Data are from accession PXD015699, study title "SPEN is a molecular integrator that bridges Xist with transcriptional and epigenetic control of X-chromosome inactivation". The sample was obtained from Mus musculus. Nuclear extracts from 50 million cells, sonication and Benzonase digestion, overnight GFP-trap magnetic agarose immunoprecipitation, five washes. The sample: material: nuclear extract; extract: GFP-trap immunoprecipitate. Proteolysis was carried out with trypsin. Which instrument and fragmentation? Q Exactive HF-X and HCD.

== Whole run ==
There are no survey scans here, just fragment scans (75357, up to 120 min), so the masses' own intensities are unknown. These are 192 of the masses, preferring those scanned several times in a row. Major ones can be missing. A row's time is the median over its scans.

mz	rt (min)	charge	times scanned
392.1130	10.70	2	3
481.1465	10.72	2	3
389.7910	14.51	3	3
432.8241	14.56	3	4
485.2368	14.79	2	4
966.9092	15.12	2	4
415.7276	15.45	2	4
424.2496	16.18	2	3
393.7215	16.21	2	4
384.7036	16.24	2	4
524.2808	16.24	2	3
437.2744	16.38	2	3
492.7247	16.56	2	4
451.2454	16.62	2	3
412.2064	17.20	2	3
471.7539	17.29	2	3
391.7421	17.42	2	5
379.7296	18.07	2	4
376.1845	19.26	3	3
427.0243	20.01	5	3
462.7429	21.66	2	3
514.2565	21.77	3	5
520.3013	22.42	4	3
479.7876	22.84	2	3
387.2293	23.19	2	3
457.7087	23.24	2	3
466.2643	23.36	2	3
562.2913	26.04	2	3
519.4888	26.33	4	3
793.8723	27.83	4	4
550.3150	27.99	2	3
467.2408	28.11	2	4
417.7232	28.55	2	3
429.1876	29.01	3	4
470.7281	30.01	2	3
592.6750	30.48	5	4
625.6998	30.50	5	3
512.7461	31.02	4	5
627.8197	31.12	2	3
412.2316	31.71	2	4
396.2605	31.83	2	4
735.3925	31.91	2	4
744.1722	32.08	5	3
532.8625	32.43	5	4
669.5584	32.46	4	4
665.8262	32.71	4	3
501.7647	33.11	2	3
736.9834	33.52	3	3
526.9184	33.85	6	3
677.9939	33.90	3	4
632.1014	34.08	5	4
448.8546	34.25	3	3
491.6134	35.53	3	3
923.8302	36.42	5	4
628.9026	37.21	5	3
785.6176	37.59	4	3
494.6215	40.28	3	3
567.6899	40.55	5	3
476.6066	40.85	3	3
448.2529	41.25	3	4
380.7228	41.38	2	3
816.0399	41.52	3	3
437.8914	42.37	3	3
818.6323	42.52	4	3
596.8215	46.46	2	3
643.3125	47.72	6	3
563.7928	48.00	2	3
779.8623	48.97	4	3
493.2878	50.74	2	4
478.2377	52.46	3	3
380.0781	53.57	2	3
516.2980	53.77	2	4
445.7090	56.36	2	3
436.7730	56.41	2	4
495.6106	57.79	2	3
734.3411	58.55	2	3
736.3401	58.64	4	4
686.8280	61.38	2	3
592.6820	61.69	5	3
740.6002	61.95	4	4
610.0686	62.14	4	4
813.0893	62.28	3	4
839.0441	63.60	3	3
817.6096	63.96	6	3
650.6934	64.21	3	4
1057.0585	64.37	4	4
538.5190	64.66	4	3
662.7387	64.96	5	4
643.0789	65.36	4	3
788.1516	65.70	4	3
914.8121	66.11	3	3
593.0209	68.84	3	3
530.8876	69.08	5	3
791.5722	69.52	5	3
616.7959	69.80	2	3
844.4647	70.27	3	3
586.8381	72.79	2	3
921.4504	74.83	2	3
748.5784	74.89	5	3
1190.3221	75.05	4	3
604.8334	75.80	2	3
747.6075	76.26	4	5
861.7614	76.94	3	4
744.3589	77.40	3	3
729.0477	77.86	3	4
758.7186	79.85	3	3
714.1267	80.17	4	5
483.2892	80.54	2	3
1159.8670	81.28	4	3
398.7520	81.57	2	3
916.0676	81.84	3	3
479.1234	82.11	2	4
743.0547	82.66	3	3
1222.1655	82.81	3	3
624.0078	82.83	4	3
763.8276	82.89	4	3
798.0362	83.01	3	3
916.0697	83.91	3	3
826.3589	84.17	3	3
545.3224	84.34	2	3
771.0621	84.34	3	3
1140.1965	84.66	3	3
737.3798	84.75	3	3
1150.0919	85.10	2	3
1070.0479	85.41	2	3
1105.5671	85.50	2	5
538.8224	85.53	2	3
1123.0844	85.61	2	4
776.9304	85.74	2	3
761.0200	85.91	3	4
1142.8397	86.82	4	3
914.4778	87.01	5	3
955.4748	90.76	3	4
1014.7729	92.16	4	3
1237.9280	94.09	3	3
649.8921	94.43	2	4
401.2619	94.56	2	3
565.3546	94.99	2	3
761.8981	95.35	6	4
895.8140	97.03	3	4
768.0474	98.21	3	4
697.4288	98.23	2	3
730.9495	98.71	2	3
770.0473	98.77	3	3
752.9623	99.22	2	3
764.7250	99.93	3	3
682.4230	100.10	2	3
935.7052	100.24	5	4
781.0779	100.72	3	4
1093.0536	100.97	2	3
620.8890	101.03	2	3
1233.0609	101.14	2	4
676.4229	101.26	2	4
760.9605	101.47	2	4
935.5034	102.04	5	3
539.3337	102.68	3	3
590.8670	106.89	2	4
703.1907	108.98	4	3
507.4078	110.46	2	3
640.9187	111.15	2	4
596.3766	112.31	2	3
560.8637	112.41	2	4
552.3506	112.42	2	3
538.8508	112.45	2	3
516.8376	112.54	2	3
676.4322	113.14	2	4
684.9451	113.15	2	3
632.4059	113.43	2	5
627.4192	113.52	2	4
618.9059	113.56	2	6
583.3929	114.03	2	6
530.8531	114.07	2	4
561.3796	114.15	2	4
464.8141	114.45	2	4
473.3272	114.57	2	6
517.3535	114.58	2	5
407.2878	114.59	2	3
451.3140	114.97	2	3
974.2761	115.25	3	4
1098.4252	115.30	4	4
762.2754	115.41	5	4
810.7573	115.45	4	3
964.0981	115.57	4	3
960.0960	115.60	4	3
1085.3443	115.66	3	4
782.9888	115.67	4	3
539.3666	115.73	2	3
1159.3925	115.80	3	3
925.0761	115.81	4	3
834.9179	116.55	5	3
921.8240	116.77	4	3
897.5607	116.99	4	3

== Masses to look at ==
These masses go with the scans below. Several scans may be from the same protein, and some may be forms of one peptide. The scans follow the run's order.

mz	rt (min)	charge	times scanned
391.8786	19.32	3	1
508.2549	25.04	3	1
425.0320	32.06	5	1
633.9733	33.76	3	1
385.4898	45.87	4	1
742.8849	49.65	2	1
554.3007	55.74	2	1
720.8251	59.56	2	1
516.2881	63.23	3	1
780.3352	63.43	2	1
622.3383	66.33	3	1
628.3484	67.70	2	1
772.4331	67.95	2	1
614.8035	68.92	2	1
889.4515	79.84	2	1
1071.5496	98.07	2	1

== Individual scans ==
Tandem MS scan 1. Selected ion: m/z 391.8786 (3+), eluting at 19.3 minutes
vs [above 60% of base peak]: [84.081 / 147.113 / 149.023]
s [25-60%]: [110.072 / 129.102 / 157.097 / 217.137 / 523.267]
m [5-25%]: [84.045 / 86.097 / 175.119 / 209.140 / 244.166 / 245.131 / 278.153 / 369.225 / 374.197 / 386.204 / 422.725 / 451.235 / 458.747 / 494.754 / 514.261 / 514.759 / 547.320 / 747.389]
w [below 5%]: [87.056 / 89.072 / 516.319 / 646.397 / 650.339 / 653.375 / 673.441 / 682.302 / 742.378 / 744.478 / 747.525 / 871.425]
Proposed sequence: KEERDLVER - very strong, 99%
Peak assignments: 84.045 (imm. E-H2O) | 84.081 (imm. K-NH3) | 86.097 (imm. L/I) | 175.119 (y1) | 386.204 (b6++) | 458.747 (y7++) | 514.261 (y8-H2O++) | 514.759 (y8-NH3++) | 516.319 (y4) | 523.267 (y8++)

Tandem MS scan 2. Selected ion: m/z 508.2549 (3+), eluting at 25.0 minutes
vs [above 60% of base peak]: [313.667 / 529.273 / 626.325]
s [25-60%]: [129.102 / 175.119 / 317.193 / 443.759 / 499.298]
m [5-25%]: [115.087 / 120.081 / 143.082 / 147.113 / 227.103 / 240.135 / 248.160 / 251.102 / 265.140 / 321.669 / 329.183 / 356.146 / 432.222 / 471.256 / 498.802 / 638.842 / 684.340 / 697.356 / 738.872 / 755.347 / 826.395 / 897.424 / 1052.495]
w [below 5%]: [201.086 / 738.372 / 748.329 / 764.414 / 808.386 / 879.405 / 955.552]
Proposed sequence: AAEKAPEEAPPDAAR - very strong, 99%
Peak assignments: 115.087 (a2) | 143.082 (b2) | 175.119 (y1) | 201.086 (int. AE) | 227.103 (int. PE) | 265.140 (y5++) | 313.667 (y6++) | 317.193 (y3) | 329.183 (int. AEK) | 356.146 (int. PEE) | 432.222 (y4) | 471.256 (b5) | 529.273 (y5) | 626.325 (y6) | 697.356 (b7) | 808.386 (b8-H2O) | 826.395 (b8) | 897.424 (b9) | 1052.495 (y10)

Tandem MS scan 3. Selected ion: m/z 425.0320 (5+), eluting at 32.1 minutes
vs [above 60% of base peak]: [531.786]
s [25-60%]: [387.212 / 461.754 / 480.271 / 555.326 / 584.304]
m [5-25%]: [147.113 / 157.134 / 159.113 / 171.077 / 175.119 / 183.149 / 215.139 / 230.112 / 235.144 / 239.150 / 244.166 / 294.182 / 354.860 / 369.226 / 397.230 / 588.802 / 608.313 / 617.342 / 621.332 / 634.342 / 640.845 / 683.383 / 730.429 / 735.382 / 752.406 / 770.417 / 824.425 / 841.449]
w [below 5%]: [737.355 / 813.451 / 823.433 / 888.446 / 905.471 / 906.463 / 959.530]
Proposed sequence: VRVVDNSALGSTPYHRPPR - strong, 90%
Peak assignments: 175.119 (y1) | 239.150 (b2-NH3) | 369.226 (y3) | 461.754 (y7++) | 584.304 (y10++) | 640.845 (y11++) | 683.383 (b6) | 752.406 (b7-H2O) | 770.417 (b7) | 824.425 (b8-NH3) | 841.449 (b8) | 905.471 (y7-NH3)

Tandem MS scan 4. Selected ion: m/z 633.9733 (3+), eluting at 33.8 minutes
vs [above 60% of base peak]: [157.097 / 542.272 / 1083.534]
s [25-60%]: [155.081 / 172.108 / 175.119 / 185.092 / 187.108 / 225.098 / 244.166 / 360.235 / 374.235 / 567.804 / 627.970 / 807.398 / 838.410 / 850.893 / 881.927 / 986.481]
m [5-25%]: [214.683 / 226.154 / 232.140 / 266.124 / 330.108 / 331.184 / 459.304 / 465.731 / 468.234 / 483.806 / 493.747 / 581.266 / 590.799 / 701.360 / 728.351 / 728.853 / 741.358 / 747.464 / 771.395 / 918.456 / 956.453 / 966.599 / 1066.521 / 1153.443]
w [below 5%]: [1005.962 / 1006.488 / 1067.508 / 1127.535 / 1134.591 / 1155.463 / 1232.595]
Proposed sequence: HSGPNSADSANDGFVRLR - strong, 90%
Peak assignments: 175.119 (y1) | 225.098 (b2) | 374.235 (y6++) | 567.804 (y10++) | 627.970 (p-H2O+++) | 747.464 (y6) | 838.410 (y16++) | 881.927 (y17++) | 1134.591 (y10) | 1153.443 (b12) | 1232.595 (y11-NH3)

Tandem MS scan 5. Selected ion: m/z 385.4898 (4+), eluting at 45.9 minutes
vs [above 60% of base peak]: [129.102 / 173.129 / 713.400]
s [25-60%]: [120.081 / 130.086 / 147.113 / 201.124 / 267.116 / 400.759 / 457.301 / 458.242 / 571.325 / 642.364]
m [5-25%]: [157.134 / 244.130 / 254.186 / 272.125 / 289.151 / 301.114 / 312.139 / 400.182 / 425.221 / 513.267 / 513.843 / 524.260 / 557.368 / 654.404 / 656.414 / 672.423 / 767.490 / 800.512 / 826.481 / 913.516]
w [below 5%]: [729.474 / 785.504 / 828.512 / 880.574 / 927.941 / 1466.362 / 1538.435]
Proposed sequence: VGDQILLAIRGQKK - very strong, 99%
Peak assignments: 129.102 (a2) | 130.086 (y1-NH3) | 147.113 (y1) | 244.130 (a3) | 272.125 (b3) | 301.114 (int. GDQ) | 400.182 (b4) | 400.759 (y7++) | 457.301 (y8++) | 513.267 (b5) | 513.843 (y9++) | 729.474 (y6) | 800.512 (y7)

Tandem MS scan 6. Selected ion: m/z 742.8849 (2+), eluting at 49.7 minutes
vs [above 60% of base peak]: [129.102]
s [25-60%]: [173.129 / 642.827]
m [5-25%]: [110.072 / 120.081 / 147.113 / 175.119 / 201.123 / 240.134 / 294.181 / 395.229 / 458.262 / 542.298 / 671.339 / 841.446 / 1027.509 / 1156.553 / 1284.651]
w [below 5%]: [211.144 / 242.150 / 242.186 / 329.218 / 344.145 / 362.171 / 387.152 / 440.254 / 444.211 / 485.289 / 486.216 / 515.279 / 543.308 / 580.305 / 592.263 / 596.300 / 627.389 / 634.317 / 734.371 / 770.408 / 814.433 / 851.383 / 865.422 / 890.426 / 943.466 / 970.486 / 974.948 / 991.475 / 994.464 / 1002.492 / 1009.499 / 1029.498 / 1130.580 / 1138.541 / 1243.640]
Proposed sequence: SLKEGEAVEFTFK - very strong, 99%
Peak assignments: 120.081 (imm. F) | 129.102 (y1-H2O) | 147.113 (y1) | 173.129 (a2) | 201.123 (b2) | 242.186 (int. LK) | 294.181 (y2) | 329.218 (b3) | 387.152 (int. EGEA) | 395.229 (y3) | 440.254 (b4-H2O) | 444.211 (int. KEGE) | 458.262 (b4) | 515.279 (b5) | 542.298 (y4) | 596.300 (b11++) | 634.317 (y11-NH3++) | 642.827 (y11++) | 671.339 (y5) | 734.371 (p-NH3++) | 770.408 (y6) | 814.433 (b8) | 841.446 (y7) | 943.466 (b9) | 970.486 (y8) | 1009.499 (y9-H2O) | 1027.509 (y9) | 1138.541 (y10-H2O) | 1156.553 (y10) | 1284.651 (y11)

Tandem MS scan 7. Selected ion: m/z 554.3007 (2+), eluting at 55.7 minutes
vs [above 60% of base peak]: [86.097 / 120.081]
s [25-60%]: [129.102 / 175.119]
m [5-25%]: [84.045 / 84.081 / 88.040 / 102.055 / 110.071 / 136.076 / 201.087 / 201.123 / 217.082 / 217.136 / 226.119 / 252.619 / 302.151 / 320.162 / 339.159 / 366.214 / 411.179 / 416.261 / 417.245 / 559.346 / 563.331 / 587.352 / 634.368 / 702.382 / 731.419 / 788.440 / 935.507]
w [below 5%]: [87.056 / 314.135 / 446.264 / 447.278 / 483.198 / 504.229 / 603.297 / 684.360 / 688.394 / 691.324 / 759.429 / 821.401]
Proposed sequence: ATFGPAFAAVR - very strong, 99%
Peak assignments: 120.081 (imm. F) | 175.119 (y1) | 226.119 (int. GPA) | 302.151 (b3-H2O) | 320.162 (b3) | 366.214 (y7++) | 416.261 (y4) | 563.331 (y5) | 634.368 (y6) | 731.419 (y7) | 788.440 (y8) | 935.507 (y9)
Further peaks fit a co-eluting peptide: HGATHVFASKESEITDEDIDGILER/5 at m/z 554.67, with 417.245 (y3) | 504.229 (b5) | 587.352 (y5) | 603.297 (b6) | 702.382 (y6) | 821.401 (b8)

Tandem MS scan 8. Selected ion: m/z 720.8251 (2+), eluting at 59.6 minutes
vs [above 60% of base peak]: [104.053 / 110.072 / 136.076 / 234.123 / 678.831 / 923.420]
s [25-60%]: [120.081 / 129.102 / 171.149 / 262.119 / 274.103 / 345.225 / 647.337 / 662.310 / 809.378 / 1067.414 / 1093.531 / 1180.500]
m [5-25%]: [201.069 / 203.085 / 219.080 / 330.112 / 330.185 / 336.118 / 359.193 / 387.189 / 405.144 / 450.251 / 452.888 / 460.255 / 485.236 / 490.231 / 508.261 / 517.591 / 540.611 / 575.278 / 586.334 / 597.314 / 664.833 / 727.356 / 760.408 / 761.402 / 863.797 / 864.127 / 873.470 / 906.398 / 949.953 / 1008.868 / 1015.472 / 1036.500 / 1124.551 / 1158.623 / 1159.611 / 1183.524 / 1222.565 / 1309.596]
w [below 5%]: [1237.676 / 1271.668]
Proposed sequence: MSEGINFSDDLGR - very strong, 99%
Peak assignments: 104.053 (imm. M) | 120.081 (imm. F) | 201.069 (b2-H2O) | 219.080 (b2) | 274.103 (int. SEG) | 330.112 (b3-H2O) | 345.225 (y3) | 387.189 (int. SEGI) | 405.144 (b4) | 460.255 (y4) | 575.278 (y5) | 662.310 (y6) | 809.378 (y7) | 906.398 (y8-NH3) | 923.420 (y8) | 1036.500 (y9) | 1093.531 (y10) | 1222.565 (y11) | 1309.596 (y12)

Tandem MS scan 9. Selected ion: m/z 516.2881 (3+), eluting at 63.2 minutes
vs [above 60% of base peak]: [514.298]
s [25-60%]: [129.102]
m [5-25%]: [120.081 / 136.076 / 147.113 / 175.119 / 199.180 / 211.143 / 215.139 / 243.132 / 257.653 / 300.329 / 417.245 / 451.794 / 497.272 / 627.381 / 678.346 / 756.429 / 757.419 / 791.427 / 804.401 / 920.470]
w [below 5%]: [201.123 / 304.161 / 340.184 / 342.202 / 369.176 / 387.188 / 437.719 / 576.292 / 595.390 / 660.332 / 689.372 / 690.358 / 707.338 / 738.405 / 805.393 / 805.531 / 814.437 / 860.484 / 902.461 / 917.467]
Proposed sequence: YKIDASLEIPLER - very strong, 98%
Peak assignments: 136.076 (imm. Y) | 175.119 (y1) | 201.123 (int. SL) | 211.143 (int. IP) | 215.139 (int. LE-CO) | 243.132 (int. LE) | 257.653 (y4++) | 304.161 (y2) | 340.184 (int. EIP) | 387.188 (int. IDAS) | 417.245 (y3) | 497.272 (y4-NH3) | 514.298 (y4) | 627.381 (y5) | 660.332 (b6-H2O) | 678.346 (b6) | 756.429 (y6) | 791.427 (b7) | 902.461 (b8-H2O) | 920.470 (b8)

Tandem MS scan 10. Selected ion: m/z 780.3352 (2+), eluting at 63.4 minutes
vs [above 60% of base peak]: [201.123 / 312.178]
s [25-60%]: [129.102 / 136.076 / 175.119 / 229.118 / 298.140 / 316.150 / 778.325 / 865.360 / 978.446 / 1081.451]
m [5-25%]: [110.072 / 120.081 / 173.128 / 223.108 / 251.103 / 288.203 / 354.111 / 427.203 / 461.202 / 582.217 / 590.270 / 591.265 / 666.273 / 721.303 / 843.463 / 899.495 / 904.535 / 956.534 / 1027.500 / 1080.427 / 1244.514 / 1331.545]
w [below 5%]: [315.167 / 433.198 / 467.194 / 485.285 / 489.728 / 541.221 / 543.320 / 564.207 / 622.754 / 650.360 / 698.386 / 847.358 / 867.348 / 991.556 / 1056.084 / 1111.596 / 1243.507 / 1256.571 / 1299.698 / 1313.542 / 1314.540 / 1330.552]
Proposed sequence: DLSYCLSGMYDHR - very strong, 99%
Peak assignments: 110.072 (imm. H) | 136.076 (imm. Y) | 175.119 (y1) | 201.123 (a2) | 223.108 (int. SY-CO) | 229.118 (b2) | 251.103 (int. SY) | 298.140 (b3-H2O) | 312.178 (y2) | 316.150 (b3) | 354.111 (int. SYC) | 427.203 (y3) | 461.202 (b4-H2O) | 467.194 (int. LSYC) | 489.728 (y8++) | 541.221 (y9++) | 564.207 (b5-H2O) | 582.217 (b5) | 590.270 (y4) | 622.754 (y10++) | 666.273 (y11++) | 721.303 (y5) | 778.325 (y6) | 847.358 (y7-H2O) | 865.360 (y7) | 978.446 (y8) | 1081.451 (y9) | 1244.514 (y10) | 1313.542 (y11-H2O) | 1314.540 (y11-NH3) | 1331.545 (y11)

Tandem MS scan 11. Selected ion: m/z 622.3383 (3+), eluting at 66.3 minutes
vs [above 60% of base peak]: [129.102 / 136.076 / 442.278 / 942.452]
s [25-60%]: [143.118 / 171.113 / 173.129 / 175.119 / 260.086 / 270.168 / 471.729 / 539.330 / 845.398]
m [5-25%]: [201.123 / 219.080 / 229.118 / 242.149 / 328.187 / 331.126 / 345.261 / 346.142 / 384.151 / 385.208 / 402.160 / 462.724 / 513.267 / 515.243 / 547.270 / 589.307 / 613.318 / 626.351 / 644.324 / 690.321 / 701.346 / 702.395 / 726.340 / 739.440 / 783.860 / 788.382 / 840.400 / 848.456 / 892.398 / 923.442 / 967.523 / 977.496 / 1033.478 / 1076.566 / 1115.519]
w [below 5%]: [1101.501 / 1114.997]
Proposed sequence: LQAEALLLAPGSGPPSSEK - very strong, 99%
Peak assignments: 129.102 (y1-H2O) | 242.149 (b2) | 385.208 (int. AEAL) | 462.724 (y10-H2O++) | 471.729 (y10++) | 513.267 (b5) | 547.270 (y5) | 626.351 (b6) | 644.324 (y6) | 701.346 (y7) | 739.440 (b7) | 788.382 (y8) | 845.398 (y9) | 942.452 (y10)

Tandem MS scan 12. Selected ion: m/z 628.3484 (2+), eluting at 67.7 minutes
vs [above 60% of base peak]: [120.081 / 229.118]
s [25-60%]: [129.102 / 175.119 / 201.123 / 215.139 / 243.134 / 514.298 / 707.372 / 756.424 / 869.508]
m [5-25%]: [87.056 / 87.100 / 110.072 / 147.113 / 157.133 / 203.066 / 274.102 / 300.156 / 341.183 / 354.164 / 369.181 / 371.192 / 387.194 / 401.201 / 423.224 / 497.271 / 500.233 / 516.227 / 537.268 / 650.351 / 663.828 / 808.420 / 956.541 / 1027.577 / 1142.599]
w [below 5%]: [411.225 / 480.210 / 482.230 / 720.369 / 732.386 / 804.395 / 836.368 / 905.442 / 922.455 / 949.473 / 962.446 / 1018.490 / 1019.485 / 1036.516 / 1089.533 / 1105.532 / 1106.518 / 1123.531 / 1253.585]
Compared with scan 9, the neutral mass is about 291.16 Da lighter. The peaks in common include scan 9's y1, y4 and y6.
Proposed sequence: IDASLEIPLER - very strong, 99%
Peak assignments: 175.119 (y1) | 201.123 (a2) | 229.118 (b2) | 274.102 (int. DAS) | 300.156 (b3) | 401.201 (int. ASLE) | 497.271 (y4-NH3) | 514.298 (y4) | 756.424 (y6) | 869.508 (y7) | 956.541 (y8) | 1027.577 (y9) | 1142.599 (y10)
Further peaks fit a co-eluting peptide: LEQELFSGGNTGINFEK/3 at m/z 628.31, with 147.113 (y1) | 243.134 (b2) | 371.192 (b3) | 423.224 (y3) | 500.233 (b4) | 537.268 (y4) | 650.351 (y5) | 707.372 (y6) | 808.420 (y7) | 1123.531 (y11)

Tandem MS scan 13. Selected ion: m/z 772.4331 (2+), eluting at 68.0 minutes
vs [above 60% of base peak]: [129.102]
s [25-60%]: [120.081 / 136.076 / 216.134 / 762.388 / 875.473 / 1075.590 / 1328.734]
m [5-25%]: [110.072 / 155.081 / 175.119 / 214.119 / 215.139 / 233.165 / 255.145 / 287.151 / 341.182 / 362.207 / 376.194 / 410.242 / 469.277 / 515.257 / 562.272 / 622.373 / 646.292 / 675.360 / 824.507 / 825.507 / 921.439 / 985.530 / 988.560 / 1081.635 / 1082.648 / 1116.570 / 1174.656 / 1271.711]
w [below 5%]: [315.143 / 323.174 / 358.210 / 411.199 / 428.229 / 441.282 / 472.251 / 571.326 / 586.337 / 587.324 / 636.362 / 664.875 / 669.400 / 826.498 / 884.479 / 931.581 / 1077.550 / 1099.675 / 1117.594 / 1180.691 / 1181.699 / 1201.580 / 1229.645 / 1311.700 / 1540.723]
Proposed sequence: SKGPVSLLSLWSNR - very strong, 99%
Peak assignments: 155.081 (int. GP) | 175.119 (y1) | 216.134 (b2) | 255.145 (b3-H2O) | 341.182 (int. GPVS) | 376.194 (y3) | 441.282 (a5) | 469.277 (b5) | 562.272 (y4) | 636.362 (y11++) | 664.875 (y12++) | 669.400 (b7) | 675.360 (y5) | 762.388 (y6) | 875.473 (y7) | 988.560 (y8) | 1075.590 (y9) | 1174.656 (y10) | 1271.711 (y11) | 1311.700 (y12-NH3) | 1328.734 (y12)

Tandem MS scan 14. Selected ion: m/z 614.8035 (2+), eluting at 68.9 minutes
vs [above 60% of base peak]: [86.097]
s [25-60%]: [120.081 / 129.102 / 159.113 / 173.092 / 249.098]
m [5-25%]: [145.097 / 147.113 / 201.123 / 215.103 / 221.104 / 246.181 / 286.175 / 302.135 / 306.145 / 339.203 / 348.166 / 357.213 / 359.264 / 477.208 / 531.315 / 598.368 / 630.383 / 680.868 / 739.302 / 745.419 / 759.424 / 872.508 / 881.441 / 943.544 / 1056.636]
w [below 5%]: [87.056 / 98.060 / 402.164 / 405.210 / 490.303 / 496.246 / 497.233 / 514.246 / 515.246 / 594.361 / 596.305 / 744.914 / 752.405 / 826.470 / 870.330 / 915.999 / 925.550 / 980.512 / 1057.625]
Proposed sequence: (-17.03)-QHVEFDMLVK - very strong, 99%
Peak assignments: 86.097 (imm. L/I) | 120.081 (imm. F) | 129.102 (y1-H2O) | 147.113 (y1) | 221.104 (a2) | 246.181 (y2) | 249.098 (b2) | 348.166 (b3) | 359.264 (y3) | 477.208 (b4) | 490.303 (y4) | 739.302 (b6) | 752.405 (y6) | 881.441 (y7) | 980.512 (y8)

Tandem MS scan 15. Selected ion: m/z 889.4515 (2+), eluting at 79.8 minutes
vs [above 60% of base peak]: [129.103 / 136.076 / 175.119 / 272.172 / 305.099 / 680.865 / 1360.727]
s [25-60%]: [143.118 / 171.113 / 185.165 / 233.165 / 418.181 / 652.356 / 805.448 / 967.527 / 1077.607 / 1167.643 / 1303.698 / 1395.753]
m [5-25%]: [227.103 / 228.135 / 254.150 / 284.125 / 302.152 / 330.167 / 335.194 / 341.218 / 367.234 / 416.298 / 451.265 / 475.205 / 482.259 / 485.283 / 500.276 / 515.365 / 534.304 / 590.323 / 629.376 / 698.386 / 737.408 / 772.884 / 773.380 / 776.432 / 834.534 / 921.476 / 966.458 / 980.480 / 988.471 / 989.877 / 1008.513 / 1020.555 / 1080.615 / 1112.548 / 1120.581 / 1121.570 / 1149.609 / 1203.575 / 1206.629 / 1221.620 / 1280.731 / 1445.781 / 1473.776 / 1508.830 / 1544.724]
Proposed sequence: (+42.01)-MMLGPEGGEGYVVKLR - very strong, 99%
Peak assignments: 136.076 (imm. Y) | 175.119 (y1) | 284.125 (int. GPE) | 302.152 (int. MLG) | 305.099 (b2) | 416.298 (y3) | 418.181 (b3) | 475.205 (b4) | 515.365 (y4) | 652.356 (y12++) | 680.865 (y13++) | 737.408 (y14++) | 1077.607 (y10) | 1303.698 (y12) | 1360.727 (y13)

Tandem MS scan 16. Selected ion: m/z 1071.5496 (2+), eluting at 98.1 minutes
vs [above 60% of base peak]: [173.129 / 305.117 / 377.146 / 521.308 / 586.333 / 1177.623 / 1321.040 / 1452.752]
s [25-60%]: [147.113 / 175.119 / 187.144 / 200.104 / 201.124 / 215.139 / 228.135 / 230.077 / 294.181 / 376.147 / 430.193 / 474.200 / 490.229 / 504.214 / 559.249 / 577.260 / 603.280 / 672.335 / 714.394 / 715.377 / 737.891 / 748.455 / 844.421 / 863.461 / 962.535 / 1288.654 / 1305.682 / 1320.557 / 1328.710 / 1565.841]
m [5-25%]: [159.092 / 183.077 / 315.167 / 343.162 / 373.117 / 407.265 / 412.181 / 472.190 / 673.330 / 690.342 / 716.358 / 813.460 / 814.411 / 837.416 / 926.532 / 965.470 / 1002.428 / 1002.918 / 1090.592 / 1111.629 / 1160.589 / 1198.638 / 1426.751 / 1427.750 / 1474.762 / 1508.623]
Proposed sequence: SINDFLFQSQVDNINLFK - very strong, 99%
Peak assignments: 147.113 (y1) | 173.129 (a2) | 201.124 (b2) | 228.135 (int. IN) | 230.077 (int. ND) | 294.181 (y2) | 315.167 (b3) | 343.162 (int. IND) | 377.146 (int. NDF) | 407.265 (y3) | 412.181 (b4-H2O) | 430.193 (b4) | 490.229 (int. INDF) | 521.308 (y4) | 559.249 (b5-H2O) | 577.260 (b5) | 672.335 (b6-H2O) | 690.342 (b6) | 837.416 (b7) | 863.461 (y7) | 962.535 (y8) | 965.470 (b8) | 1090.592 (y9) | 1160.589 (y10-NH3) | 1177.623 (y10) | 1288.654 (y11-NH3) | 1305.682 (y11) | 1452.752 (y12) | 1565.841 (y13)

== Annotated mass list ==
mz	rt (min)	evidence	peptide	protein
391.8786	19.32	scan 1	KEERDLVER	Ddx11
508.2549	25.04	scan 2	AAEKAPEEAPPDAAR	Lin28a
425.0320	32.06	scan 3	VRVVDNSALGSTPYHRPPR	Mrpl14
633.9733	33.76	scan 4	HSGPNSADSANDGFVRLR	Hnrnpf
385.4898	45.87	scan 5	VGDQILLAIRGQKK	Mrpl14
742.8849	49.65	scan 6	SLKEGEAVEFTFK	Lin28a
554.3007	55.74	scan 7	ATFGPAFAAVR	Ddx11
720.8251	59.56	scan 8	MSEGINFSDDLGR	Ddx11
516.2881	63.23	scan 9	YKIDASLEIPLER	IntS13
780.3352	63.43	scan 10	DLSYCLSGMYDHR	Hnrnpf
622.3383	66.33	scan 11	LQAEALLLAPGSGPPSSEK	Ddx11
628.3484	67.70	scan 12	IDASLEIPLER	IntS13
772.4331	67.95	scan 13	SKGPVSLLSLWSNR	IntS13
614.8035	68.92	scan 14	(-17.03)-QHVEFDMLVK	IntS13
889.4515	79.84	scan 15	(+42.01)-MMLGPEGGEGYVVKLR	Hnrnpf
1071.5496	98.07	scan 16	SINDFLFQSQVDNINLFK	Ddx11

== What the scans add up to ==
- Scans 1, 7, 8, 11 and 16: 5 peptides of ATP-dependent DNA helicase DDX11 (Ddx11, Q6AXC6). These scans cover residues 70-88, 120-128, 474-491, 777-789 and 884-894 of its 906 residues.
- Scans 2 and 6: 2 peptides of Protein lin-28 homolog A (Lin28a, Q8K3Y3). These scans cover residues 16-30 and 86-98 of its 209 residues.
- Scans 3 and 5: 2 peptides of Large ribosomal subunit protein uL14m (Mrpl14, Q9D1I6). These scans cover residues 38-56 and 69-82 of its 145 residues.
- Scans 4, 10 and 15: 3 peptides of Heterogeneous nuclear ribonucleoprotein F (Hnrnpf, Q9Z2X1). These scans cover residues 1-16, 99-116 and 263-275 of its 415 residues.
- Scans 9, 12, 13 and 14: 4 peptides of Integrator complex subunit 13 (IntS13, Q8QZV7). These scans cover residues 26-35, 435-447 and 647-660 of its 732 residues.